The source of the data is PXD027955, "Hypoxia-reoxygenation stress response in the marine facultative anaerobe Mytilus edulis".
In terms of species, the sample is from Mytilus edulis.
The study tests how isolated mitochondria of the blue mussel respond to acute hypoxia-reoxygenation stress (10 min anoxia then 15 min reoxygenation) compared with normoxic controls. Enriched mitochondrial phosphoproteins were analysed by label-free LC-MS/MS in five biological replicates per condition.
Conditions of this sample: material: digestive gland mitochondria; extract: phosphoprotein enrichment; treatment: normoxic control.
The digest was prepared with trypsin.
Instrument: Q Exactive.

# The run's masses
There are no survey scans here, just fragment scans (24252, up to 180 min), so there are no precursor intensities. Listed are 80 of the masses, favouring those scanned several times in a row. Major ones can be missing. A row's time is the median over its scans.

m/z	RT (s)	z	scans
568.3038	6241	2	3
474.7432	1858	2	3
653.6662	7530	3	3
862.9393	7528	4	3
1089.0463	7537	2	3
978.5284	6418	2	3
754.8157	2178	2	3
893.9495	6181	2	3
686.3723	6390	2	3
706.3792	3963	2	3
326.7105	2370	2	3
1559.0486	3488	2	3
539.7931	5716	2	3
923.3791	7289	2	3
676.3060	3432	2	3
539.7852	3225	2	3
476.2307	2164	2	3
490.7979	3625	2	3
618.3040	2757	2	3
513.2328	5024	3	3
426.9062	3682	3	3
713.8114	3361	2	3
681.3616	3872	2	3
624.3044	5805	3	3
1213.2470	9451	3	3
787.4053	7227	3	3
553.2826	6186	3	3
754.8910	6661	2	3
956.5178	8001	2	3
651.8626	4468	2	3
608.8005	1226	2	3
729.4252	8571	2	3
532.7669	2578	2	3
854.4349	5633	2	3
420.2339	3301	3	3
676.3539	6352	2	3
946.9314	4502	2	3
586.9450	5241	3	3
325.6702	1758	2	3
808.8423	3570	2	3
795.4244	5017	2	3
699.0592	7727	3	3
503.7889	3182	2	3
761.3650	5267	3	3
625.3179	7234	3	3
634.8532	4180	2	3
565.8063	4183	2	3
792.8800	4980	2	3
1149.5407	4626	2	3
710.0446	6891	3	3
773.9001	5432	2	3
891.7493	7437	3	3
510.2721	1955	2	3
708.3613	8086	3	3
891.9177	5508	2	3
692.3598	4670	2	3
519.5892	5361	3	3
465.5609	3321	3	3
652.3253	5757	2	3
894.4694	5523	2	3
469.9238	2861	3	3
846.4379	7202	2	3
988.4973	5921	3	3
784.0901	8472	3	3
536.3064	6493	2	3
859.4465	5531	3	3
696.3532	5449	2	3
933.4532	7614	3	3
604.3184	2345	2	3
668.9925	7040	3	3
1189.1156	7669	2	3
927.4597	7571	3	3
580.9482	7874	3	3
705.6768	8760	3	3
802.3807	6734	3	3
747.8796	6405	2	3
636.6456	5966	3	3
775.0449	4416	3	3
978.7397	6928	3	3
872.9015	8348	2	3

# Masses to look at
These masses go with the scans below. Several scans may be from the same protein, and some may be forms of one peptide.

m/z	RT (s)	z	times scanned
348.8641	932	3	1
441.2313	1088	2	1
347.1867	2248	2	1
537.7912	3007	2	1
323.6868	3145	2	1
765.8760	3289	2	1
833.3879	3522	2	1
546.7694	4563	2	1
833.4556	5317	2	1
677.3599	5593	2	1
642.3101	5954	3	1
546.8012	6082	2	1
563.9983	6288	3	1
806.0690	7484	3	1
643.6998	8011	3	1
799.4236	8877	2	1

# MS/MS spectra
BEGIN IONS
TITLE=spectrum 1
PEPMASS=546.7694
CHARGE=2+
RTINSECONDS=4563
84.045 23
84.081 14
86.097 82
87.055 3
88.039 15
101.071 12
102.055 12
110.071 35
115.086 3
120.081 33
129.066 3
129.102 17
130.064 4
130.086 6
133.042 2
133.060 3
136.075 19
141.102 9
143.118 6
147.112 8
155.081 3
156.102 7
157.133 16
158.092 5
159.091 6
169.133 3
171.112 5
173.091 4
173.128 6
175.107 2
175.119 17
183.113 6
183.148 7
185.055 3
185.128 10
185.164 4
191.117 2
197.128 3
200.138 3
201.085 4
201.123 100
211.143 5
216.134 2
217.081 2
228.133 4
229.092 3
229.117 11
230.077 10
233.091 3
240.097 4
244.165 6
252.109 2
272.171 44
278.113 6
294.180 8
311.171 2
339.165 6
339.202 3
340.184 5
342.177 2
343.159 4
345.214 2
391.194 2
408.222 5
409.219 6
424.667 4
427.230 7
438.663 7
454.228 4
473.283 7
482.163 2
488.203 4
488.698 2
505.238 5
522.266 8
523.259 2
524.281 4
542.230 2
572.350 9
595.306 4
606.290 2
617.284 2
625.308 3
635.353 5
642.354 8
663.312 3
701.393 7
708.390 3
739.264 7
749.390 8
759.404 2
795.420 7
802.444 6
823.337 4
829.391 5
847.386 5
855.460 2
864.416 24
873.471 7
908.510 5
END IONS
Identified fragments: 147.112 is y1 +K | 294.180 is y2 +F | 408.222 is y3 +N | 522.266 is y4 +N | 635.353 is y5 +L | 749.390 is y6 +N | 864.416 is y7 +D | 229.117 is b2 +DI | 129.102 is y1-H2O | 130.086 is y1-NH3 | 391.194 is y3-NH3 | 505.238 is y4-NH3 | 847.386 is y7-NH3 | 88.039 is a1 | 201.123 is a2 | 342.177 is int(NLN) | 343.159 is int(IDN) | 84.081 is immonium K-NH3 | 86.097 is immonium L/I | 87.055 is immonium N | 120.081 is immonium F
Match: DIDNLNNFK - 99%

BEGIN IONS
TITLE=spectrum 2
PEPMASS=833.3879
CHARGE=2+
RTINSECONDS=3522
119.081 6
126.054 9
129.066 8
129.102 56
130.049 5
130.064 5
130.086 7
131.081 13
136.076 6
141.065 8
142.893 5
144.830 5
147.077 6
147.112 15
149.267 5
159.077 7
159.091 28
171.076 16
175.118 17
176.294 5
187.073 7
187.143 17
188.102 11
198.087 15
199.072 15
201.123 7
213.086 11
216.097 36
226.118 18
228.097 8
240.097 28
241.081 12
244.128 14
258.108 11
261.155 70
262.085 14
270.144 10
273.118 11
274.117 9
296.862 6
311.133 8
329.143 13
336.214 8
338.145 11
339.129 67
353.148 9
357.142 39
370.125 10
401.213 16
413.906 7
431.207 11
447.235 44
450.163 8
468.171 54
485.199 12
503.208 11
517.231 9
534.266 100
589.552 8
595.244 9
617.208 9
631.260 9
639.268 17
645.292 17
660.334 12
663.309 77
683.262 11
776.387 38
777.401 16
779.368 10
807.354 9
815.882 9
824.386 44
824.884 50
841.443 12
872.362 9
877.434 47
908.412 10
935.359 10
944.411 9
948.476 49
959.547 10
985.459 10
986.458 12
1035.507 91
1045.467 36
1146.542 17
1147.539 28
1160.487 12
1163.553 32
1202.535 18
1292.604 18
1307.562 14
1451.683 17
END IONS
Identified fragments: 147.112 is y1 +K | 261.155 is y2 +N | 447.235 is y3 +W | 534.266 is y4 +S | 663.309 is y5 +E | 776.387 is y6 +I | 877.434 is y7 +T | 948.476 is y8 +A | 1035.507 is y9 +S | 1163.553 is y10 +Q | 1292.604 is y11 +E | 216.097 is b2 +QS | 273.118 is b3 +G | 503.208 is b5 +TE | 631.260 is b6 +Q | 129.102 is y1-H2O | 130.086 is y1-NH3 | 244.128 is y2-NH3 | 517.231 is y4-NH3 | 645.292 is y5-H2O | 1146.542 is y10-NH3 | 198.087 is b2-H2O | 199.072 is b2-NH3 | 357.142 is b4-NH3 | 485.199 is b5-H2O | 872.362 is b9-H2O | 985.459 is b10-H2O | 188.102 is a2 | 824.386 is parent-H2O++ | 824.884 is parent-NH3++ | 131.081 is int(GT-CO) | 141.065 is int(GT-H2O) | 159.077 is int(GT) | 240.097 is int(EQ-H2O) | 258.108 is int(EQ) | 274.117 is int(SW) | 159.091 is immonium W | 986.458 is b10-H2O isotope
Match: QSGTEQSATIESWNK - 99%

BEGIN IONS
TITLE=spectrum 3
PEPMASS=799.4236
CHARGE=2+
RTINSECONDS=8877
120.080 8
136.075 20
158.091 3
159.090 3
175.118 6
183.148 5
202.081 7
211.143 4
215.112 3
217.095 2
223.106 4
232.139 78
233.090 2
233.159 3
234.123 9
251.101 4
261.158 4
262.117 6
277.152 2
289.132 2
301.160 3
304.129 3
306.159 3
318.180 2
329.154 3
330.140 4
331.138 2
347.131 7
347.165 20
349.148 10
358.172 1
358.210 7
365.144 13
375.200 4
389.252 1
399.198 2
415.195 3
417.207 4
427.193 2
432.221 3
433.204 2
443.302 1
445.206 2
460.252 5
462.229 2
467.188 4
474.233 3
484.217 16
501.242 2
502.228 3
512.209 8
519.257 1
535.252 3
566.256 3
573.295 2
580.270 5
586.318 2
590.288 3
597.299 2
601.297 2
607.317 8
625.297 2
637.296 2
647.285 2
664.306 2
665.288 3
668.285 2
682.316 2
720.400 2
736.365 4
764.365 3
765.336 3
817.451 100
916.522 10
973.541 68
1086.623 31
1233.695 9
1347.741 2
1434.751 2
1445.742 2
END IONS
Identified fragments: no assignments
Match: unknown

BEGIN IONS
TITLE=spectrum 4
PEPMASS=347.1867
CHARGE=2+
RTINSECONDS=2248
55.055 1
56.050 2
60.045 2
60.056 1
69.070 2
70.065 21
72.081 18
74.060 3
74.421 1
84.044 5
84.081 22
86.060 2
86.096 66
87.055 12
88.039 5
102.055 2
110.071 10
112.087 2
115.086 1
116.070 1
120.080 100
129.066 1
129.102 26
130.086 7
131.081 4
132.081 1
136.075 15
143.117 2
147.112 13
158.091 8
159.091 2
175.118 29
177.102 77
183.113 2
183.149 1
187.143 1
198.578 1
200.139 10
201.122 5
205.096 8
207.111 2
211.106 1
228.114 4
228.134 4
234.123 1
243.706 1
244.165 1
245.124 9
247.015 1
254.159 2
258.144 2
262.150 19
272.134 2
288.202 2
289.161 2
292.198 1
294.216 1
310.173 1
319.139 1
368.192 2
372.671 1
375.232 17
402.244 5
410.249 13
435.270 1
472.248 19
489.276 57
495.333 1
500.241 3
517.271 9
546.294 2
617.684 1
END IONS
Identified fragments: 175.118 is y1 +R | 375.232 is y3 +TV | 489.276 is y5 +GG | 546.294 is y6 +G | 205.096 is b2 +FG | 319.139 is b4 +GG | 158.091 is y1-NH3 | 472.248 is y5-NH3 | 177.102 is a2 | 234.123 is a3 | 183.113 is int(TV-H2O) | 201.122 is int(TV) | 258.144 is int(GTV) | 72.081 is immonium V | 74.060 is immonium T | 112.087 is immonium R-NH3 | 120.080 is immonium F
Match: FGGGTVR - 80%

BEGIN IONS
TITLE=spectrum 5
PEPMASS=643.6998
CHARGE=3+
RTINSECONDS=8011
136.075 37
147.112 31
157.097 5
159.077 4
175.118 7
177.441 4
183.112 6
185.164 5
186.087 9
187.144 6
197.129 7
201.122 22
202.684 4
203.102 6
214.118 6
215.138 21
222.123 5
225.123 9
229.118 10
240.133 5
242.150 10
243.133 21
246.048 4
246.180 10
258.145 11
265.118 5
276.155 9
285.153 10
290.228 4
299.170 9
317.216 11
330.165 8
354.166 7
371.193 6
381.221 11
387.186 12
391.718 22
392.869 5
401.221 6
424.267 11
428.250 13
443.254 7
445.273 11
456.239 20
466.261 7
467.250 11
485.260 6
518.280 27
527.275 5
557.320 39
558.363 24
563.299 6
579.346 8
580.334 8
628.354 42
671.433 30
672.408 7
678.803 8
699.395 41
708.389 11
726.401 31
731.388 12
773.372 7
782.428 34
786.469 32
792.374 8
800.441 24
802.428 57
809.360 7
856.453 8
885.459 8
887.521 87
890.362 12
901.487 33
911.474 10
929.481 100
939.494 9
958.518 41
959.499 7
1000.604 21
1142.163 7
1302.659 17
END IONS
Identified fragments: 147.112 is y1 +K | 317.216 is y3 +GL | 445.273 is y4 +Q | 558.363 is y5 +L | 671.433 is y6 +I | 786.469 is y7 +D | 887.521 is y8 +T | 1000.604 is y9 +I | 201.122 is b3++ +RPF | 557.320 is b5 +GV | 628.354 is b6 +A | 699.395 is b7 +A | 800.441 is b8 +T | 929.481 is b9 +E | 428.250 is y4-NH3 | 782.428 is b8-H2O | 391.718 is b8-H2O++ | 911.474 is b9-H2O | 456.239 is b9-H2O++ | 563.299 is b11-H2O++ | 901.487 is a9 | 157.097 is int(GV) | 186.087 is int(QG) | 187.144 is int(IT-CO) | 197.129 is int(IT-H2O) | 215.138 is int(IT) | 225.123 is int(EI-H2O) | 229.118 is int(DI) | 242.150 is int(LQ) | 243.133 is int(EI) | 299.170 is int(LQG) | 330.165 is int(ITD)
Match: RPFGVAATEITDILQGLK - 99%

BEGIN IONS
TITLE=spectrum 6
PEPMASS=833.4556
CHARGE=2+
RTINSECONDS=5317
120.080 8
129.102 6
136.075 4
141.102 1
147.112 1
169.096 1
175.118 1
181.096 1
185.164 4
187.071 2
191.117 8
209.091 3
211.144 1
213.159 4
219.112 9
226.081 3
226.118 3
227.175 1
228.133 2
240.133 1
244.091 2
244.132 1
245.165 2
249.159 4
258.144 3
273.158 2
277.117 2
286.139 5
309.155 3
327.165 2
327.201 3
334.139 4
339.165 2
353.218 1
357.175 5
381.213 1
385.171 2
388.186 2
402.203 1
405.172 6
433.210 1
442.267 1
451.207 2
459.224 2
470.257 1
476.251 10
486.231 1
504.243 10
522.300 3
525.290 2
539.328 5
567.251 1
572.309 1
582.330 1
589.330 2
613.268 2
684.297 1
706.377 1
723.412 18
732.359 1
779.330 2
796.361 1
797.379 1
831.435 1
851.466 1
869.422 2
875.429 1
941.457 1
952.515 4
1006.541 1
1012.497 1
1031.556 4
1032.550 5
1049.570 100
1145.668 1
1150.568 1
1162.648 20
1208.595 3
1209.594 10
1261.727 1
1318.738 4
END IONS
Identified fragments: 175.118 is y1 +R | 539.328 is y5 | 723.412 is y7 +PS | 851.466 is y8 +Q | 952.515 is y9 +T | 1049.570 is y10 +P | 525.290 is y10++ | 1162.648 is y11 +I | 1261.727 is y12 +V | 1318.738 is y13 +G | 219.112 is b2 +AF | 405.172 is b4 +EG | 504.243 is b5 +V | 522.300 is y5-NH3 | 1031.556 is y10-H2O | 1032.550 is y10-NH3 | 486.231 is b5-H2O | 191.117 is a2 | 476.251 is a5 | 185.164 is int(VI-CO) | 187.071 is int(EG) | 211.144 is int(IP) | 213.159 is int(VI) | 226.118 is int(QP) | 277.117 is int(FE) | 286.139 is int(EGV) | 309.155 is int(PTQ-H2O) | 327.165 is int(PTQ) | 334.139 is int(FEG) | 339.165 is int(PSPG) | 120.080 is immonium F
Match: AFEGVIPTQPSPGPIR - 99%

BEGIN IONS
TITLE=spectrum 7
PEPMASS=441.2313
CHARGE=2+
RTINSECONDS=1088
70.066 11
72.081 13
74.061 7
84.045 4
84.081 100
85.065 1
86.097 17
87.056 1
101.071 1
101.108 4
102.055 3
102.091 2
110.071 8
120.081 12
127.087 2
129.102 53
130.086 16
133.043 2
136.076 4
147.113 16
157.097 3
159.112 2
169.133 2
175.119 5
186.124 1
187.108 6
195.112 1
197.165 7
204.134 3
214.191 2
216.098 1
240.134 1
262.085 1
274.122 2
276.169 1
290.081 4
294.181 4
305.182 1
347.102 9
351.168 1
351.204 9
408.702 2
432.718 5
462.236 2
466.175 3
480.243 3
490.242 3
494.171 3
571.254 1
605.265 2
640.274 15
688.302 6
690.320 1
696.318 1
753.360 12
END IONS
Identified fragments: 147.113 is y1 +K | 294.181 is y2 +F | 351.204 is y3 +G | 480.243 is y4 +E | 640.274 is y5 +C[+57.0215] | 753.360 is y6 +I | 129.102 is y1-H2O | 130.086 is y1-NH3 | 276.169 is y2-H2O | 462.236 is y4-H2O | 571.254 is b5-NH3 | 101.108 is a1 | 214.191 is a2 | 432.718 is parent-NH3++ | 347.102 is int(C[+57.0215]EG) | 494.171 is int(C[+57.0215]EGF) | 84.045 is immonium E-H2O | 84.081 is immonium K-NH3 | 86.097 is immonium L/I | 102.055 is immonium E | 120.081 is immonium F | 133.043 is immonium C(cam)
Match: KIC[+57.0215]EGFK - 99%

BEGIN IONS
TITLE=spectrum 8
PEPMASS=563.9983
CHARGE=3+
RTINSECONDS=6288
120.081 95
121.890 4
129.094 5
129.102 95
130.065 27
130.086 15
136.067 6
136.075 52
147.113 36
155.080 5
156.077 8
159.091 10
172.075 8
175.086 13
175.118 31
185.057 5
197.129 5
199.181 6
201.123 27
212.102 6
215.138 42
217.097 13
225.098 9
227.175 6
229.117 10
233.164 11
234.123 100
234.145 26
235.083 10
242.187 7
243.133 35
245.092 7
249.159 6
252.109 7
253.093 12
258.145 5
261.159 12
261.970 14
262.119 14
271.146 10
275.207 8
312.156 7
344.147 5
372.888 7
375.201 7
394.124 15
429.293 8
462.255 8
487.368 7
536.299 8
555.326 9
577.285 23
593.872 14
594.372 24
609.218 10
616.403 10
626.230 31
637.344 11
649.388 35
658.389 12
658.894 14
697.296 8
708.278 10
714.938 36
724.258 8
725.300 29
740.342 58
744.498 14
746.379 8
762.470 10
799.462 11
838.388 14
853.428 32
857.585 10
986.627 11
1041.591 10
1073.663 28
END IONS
Identified fragments: 147.113 is y1 +K | 275.207 is y2 +K | 487.368 is y4 +VL | 616.403 is y5 +E | 744.498 is y6 +K | 857.585 is y7 +L | 429.293 is y7++ | 986.627 is y8 +E | 1073.663 is y9 +S | 593.872 is y10++ +L | 658.389 is y11++ +E | 714.938 is y12++ +L | 262.119 is b2 +NF | 375.201 is b3 +L | 129.102 is y1-H2O | 130.086 is y1-NH3 | 649.388 is y11-H2O++ | 245.092 is b2-NH3 | 234.123 is a2 | 120.081 is immonium F | 658.894 is y11++ isotope
Match: NFLELSELKEVLKK - 99%

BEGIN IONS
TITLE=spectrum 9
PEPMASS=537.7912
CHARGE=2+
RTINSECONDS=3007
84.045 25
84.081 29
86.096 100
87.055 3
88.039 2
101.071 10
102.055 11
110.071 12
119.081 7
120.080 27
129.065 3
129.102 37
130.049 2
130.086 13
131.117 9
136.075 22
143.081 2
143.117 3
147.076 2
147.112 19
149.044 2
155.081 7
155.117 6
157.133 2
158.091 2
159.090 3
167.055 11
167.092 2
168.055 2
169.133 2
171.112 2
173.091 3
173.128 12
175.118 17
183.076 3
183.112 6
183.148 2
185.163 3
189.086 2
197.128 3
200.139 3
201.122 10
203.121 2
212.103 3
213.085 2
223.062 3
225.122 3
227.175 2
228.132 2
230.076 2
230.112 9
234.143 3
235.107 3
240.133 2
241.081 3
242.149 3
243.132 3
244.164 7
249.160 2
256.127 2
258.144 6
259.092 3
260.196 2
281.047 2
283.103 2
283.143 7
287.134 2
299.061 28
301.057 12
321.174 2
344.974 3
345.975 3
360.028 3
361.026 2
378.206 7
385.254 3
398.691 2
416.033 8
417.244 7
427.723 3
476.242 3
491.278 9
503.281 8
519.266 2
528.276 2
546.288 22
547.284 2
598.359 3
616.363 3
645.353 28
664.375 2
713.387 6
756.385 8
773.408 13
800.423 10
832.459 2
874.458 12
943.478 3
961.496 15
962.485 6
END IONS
Identified fragments: 175.118 is y1 +R | 417.244 is y3 +IE | 546.288 is y4 +E | 645.353 is y5 +V | 773.408 is y6 +Q | 874.458 is y7 +T | 961.496 is y8 +S | 201.122 is b2 +LS | 158.091 is y1-NH3 | 287.134 is y2-NH3 | 528.276 is y4-H2O | 756.385 is y6-NH3 | 378.206 is y6-H2O++ | 943.478 is y8-H2O | 183.112 is b2-H2O | 173.128 is a2 | 84.045 is immonium E-H2O | 86.096 is immonium L/I | 101.071 is immonium Q | 102.055 is immonium E
Match: LSTQVEIER - 99%

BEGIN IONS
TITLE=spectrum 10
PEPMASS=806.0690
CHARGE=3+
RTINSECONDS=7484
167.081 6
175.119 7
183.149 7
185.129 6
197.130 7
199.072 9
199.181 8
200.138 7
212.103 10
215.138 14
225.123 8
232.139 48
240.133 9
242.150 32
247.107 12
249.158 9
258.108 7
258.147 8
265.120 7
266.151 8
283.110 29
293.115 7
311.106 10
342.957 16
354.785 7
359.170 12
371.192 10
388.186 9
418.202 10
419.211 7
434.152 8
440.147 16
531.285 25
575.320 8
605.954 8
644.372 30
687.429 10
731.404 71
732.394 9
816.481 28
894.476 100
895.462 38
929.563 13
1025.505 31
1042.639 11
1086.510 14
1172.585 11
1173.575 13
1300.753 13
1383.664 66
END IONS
Identified fragments: 175.119 is y1 +R | 232.139 is y2 +G | 418.202 is y4 +AD | 531.285 is y5 +L | 266.151 is y5++ | 644.372 is y6 +L | 731.404 is y7 +S | 894.476 is y8 +Y | 1025.505 is y9 +M | 1172.585 is y10 +F | 1383.664 is y12 +PN | 242.150 is b2 +LQ | 371.192 is b3 +E | 225.123 is b2-NH3 | 185.129 is int(LA) | 212.103 is int(PN) | 240.133 is int(EK-H2O) | 258.108 is int(QE) | 258.147 is int(EK) | 265.120 is int(EY-CO) | 293.115 is int(EY) | 359.170 is int(PNF)
Match: LQEYLEKEPNFMYSLLADGR - 99%

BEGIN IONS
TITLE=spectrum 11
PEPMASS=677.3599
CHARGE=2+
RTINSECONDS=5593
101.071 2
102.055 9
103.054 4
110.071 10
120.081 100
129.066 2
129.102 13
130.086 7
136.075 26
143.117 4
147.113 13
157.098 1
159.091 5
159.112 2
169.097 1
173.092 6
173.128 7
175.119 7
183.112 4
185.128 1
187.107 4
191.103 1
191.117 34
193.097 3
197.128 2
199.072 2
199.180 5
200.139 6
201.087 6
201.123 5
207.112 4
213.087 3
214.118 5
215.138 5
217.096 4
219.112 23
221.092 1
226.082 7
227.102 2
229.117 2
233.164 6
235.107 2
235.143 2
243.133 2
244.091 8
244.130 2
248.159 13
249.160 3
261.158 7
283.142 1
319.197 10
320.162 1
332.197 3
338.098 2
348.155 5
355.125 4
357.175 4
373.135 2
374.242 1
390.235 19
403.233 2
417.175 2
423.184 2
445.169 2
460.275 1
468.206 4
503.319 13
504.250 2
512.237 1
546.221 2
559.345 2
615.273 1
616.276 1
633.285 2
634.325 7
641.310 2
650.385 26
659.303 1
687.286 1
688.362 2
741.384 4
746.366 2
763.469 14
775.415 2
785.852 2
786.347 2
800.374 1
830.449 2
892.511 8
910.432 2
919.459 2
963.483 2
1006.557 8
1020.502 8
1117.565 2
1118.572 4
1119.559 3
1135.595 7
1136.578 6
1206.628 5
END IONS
Identified fragments: 147.113 is y1 +K | 248.159 is y2 +T | 319.197 is y3 +A | 390.235 is y4 +A | 503.319 is y5 +I | 650.385 is y6 +F | 763.469 is y7 +I | 892.511 is y8 +E | 1006.557 is y9 +N | 1135.595 is y10 +E | 1206.628 is y11 +A | 219.112 is b2 +FA | 348.155 is b3 +E | 129.102 is y1-H2O | 130.086 is y1-NH3 | 1118.572 is y10-NH3 | 445.169 is b4-NH3 | 191.117 is a2 | 320.162 is a3 | 173.092 is int(AT) | 185.128 is int(IA) | 201.087 is int(AE) | 215.138 is int(EI-CO) | 226.082 is int(EN-H2O) | 233.164 is int(IF-CO) | 243.133 is int(EI) | 244.091 is int(EN) | 244.130 is int(AAT) | 261.158 is int(IF) | 332.197 is int(FIA) | 355.125 is int(ENE-H2O) | 357.175 is int(NEI) | 373.135 is int(ENE) | 374.242 is int(IFI) | 403.233 is int(FIAA) | 102.055 is immonium E | 120.081 is immonium F
Match: FAENEIFIAATK - 90%

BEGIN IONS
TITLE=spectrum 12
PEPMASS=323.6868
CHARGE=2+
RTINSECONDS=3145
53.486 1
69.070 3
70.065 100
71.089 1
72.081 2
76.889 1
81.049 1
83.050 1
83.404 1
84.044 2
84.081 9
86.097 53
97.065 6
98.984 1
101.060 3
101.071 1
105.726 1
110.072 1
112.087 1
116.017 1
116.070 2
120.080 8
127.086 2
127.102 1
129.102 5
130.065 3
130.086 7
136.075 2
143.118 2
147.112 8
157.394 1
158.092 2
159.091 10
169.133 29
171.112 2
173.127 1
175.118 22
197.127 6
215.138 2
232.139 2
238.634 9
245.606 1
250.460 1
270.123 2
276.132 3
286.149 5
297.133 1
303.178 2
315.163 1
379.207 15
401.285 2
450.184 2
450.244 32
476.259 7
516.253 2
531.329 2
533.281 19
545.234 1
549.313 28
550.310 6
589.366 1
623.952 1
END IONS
Identified fragments: no assignments
Match: unidentified

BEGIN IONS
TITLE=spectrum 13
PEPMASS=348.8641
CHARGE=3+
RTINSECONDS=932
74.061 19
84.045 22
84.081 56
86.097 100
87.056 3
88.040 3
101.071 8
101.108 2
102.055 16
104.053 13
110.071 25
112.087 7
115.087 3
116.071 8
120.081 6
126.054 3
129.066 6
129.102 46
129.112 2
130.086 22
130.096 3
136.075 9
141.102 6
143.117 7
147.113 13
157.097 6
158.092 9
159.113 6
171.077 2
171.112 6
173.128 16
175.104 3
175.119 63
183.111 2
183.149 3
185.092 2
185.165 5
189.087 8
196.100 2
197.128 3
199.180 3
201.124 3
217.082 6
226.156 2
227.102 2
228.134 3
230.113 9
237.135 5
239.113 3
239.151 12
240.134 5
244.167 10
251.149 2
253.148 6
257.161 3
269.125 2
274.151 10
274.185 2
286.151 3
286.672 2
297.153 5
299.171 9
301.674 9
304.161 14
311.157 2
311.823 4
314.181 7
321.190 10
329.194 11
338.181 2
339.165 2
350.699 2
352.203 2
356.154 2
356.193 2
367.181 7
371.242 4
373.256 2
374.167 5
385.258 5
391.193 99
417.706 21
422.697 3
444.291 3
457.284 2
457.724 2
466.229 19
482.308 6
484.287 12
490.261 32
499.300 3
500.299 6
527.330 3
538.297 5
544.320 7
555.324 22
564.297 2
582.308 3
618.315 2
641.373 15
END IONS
Identified fragments: 175.119 is y1 +R | 304.161 is y2 +E | 391.193 is y3 +S | 196.100 is y3++ | 490.261 is y4 +V | 618.315 is y6 +GA | 257.161 is b2 +KQ | 314.181 is b3 +G | 484.287 is b5 +LG | 555.324 is b6 +A | 158.092 is y1-NH3 | 286.151 is y2-H2O | 374.167 is y3-NH3 | 239.151 is b2-H2O | 240.134 is b2-NH3 | 120.081 is b2-H2O++ | 297.153 is b3-NH3 | 538.297 is b6-NH3 | 101.108 is a1 | 527.330 is a6 | 129.066 is int(GA) | 143.117 is int(GL-CO) | 171.112 is int(GL) | 189.087 is int(SE-CO) | 217.082 is int(SE) | 228.134 is int(GLG) | 299.171 is int(QGL) | 356.193 is int(QGLG) | 84.045 is immonium E-H2O | 84.081 is immonium K-NH3 | 86.097 is immonium L/I | 101.071 is immonium Q | 102.055 is immonium E | 112.087 is immonium R-NH3 | 129.112 is immonium R
Match: KQGLGAVSER - 99%

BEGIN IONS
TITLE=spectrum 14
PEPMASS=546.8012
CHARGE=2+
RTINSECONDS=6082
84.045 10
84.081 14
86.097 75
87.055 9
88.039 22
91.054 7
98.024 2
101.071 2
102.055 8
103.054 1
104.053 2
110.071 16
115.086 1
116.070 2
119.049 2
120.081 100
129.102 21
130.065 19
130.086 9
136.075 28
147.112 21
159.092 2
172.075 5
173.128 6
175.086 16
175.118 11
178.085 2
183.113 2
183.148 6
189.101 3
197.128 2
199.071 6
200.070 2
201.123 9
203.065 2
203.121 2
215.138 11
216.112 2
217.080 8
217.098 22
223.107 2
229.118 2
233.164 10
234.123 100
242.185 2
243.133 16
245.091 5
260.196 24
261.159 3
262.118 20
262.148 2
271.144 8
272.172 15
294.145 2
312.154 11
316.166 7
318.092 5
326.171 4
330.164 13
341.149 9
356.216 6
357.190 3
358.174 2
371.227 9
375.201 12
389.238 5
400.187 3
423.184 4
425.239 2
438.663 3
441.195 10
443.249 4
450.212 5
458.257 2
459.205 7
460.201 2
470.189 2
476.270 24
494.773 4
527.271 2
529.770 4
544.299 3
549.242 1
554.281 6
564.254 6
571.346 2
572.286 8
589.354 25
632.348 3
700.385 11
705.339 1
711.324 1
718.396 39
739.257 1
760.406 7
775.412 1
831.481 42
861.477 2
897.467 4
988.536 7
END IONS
Compared with scan 8, the neutral mass is about 597.39 Da lighter. The peaks in common include that scan's b2, b3 and y1. Moved by the same mass: that scan's y7 to 260.196 (y2 here), y8 to 389.238 (y3 here), y9 to 476.270 (y4 here).
Identified fragments: 147.112 is y1 +K | 260.196 is y2 +L | 389.238 is y3 +E | 476.270 is y4 +S | 589.354 is y5 +L | 718.396 is y6 +E | 831.481 is y7 +L | 262.118 is b2 +NF | 375.201 is b3 +L | 129.102 is y1-H2O | 130.086 is y1-NH3 | 242.185 is y2-H2O | 371.227 is y3-H2O | 458.257 is y4-H2O | 571.346 is y5-H2O | 700.385 is y6-H2O | 245.091 is b2-NH3 | 357.190 is b3-H2O | 358.174 is b3-NH3 | 87.055 is a1 | 234.123 is a2 | 173.128 is int(LS-CO) | 183.113 is int(LS-H2O) | 199.071 is int(SE-H2O) | 201.123 is int(LS) | 215.138 is int(LE-CO) | 217.080 is int(SE) | 233.164 is int(FL-CO) | 243.133 is int(LE) | 261.159 is int(FL) | 312.154 is int(ELS-H2O) | 330.164 is int(ELS) | 356.216 is int(LEL) | 443.249 is int(LELS) | 459.205 is int(ELSE) | 84.045 is immonium E-H2O | 84.081 is immonium K-NH3 | 86.097 is immonium L/I | 102.055 is immonium E | 120.081 is immonium F
Match: NFLELSELK - 99%

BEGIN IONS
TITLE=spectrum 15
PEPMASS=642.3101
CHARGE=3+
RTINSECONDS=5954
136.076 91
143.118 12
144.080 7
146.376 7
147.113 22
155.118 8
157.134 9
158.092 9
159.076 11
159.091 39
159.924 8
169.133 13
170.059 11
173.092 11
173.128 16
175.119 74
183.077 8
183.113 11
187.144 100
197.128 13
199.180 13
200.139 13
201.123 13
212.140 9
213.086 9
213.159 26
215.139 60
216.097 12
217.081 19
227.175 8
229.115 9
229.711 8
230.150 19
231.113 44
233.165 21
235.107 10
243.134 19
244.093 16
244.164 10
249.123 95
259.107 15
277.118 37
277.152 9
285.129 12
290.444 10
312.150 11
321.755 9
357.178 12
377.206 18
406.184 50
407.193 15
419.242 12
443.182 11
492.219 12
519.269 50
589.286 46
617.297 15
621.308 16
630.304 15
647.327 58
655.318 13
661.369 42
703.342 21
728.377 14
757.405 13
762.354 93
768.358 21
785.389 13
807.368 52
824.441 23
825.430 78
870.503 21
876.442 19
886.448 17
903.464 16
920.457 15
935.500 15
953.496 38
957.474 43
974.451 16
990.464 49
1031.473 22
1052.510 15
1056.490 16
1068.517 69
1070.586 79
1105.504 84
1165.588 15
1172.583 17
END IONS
Identified fragments: 175.119 is y1 +R | 406.184 is y3 +C[+57.0215]A | 519.269 is y4 +L | 647.327 is y5 +Q | 762.354 is y6 +D | 990.464 is y8 +DI | 617.297 is y10++ +KD | 703.342 is y12++ +AT | 277.118 is b2 +EF | 158.092 is y1-NH3 | 630.304 is y5-NH3 | 259.107 is b2-H2O | 1031.473 is b9-H2O | 249.123 is a2 | 357.178 is int(IDQ)
Match: EFIEATKDDIDQLC[+57.0215]AR as its M+1 isotope - 99%

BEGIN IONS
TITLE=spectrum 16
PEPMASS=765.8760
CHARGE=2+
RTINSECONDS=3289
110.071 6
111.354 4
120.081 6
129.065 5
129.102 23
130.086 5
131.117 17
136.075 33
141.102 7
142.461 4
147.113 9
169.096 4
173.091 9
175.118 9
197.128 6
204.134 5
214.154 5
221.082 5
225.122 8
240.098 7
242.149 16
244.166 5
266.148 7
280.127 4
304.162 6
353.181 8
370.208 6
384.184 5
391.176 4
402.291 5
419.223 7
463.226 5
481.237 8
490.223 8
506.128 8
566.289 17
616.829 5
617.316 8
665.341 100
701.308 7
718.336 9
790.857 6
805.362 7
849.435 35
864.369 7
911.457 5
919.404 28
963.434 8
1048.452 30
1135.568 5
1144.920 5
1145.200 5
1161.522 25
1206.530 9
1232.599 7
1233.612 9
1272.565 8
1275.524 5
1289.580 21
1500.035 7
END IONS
Identified fragments: 175.118 is y1 +R | 304.162 is y2 +E | 490.223 is y4 +GE | 718.336 is y6 +VE | 805.362 is y7 +S | 919.404 is y8 +N | 1048.452 is y9 +E | 1161.522 is y10 +L | 1289.580 is y11 +Q | 242.149 is b2 +LQ | 370.208 is b3 +Q | 701.308 is y6-NH3 | 1272.565 is y11-NH3 | 225.122 is b2-NH3 | 353.181 is b3-NH3 | 214.154 is a2
Match: LQQLENSVEGEER - 99%

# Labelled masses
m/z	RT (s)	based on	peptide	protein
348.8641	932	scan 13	KQGLGAVSER	V-type proton ATPase subunit a (A0A8S3TBN6)
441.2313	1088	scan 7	KIC[+57.0215]EGFK	V-type proton ATPase subunit a (A0A8S3TBN6)
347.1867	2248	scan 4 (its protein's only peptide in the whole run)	FGGGTVR (uncertain)	SGNH hydrolase-type esterase domain-containing protein (A0A8S3QQA4), if the peptide is right (rests on one peptide)
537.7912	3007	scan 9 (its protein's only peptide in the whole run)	LSTQVEIER	SH3KBP1 (A0A8S3R1A4) (rests on one peptide)
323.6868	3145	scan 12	unknown	-
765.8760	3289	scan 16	LQQLENSVEGEER	RRBP1 (A0A8S3U509)
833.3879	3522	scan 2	QSGTEQSATIESWNK	RRBP1 (A0A8S3U509)
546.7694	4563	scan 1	DIDNLNNFK	DOCK1 (A0A8S3Q4U3)
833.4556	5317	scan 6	AFEGVIPTQPSPGPIR	Uncharacterized protein (A0A8S3ULT0)
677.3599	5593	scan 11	FAENEIFIAATK	Cytochrome P450 (A0A8S3VK68)
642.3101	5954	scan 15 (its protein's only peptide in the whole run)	EFIEATKDDIDQLC[+57.0215]AR as its M+1 isotope	Rho family-interacting cell polarization regulator 1 (A0A8S3VF79) (rests on one peptide)
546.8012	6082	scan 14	NFLELSELK	V-type proton ATPase subunit a (A0A8S3TBN6)
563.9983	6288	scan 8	NFLELSELKEVLKK	V-type proton ATPase subunit a (A0A8S3TBN6)
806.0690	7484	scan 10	LQEYLEKEPNFMYSLLADGR	Cytochrome P450 (A0A8S3VK68)
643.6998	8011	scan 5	RPFGVAATEITDILQGLK	DOCK1 (A0A8S3Q4U3)
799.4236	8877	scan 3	unknown	-

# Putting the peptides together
- Scans 1 and 5: 2 peptides of DOCK1 (MEDL_5182, A0A8S3Q4U3). These scans cover residues 285-293 and 337-354 of its 675 residues.
- Scans 2 and 16: 2 peptides of RRBP1 (MEDL_53555, A0A8S3U509). These scans cover residues 270-284 and 821-833 of its 1020 residues.
- Scans 7, 8, 13 and 14: 4 peptides of V-type proton ATPase subunit a (MEDL_43983, A0A8S3TBN6). These scans cover residues 122-135, 236-242 and 674-683 of its 715 residues.
- Scans 10 and 11: 2 peptides of Cytochrome P450 (MEDL_65489, A0A8S3VK68). These scans cover residues 245-264 and 428-439 of its 477 residues.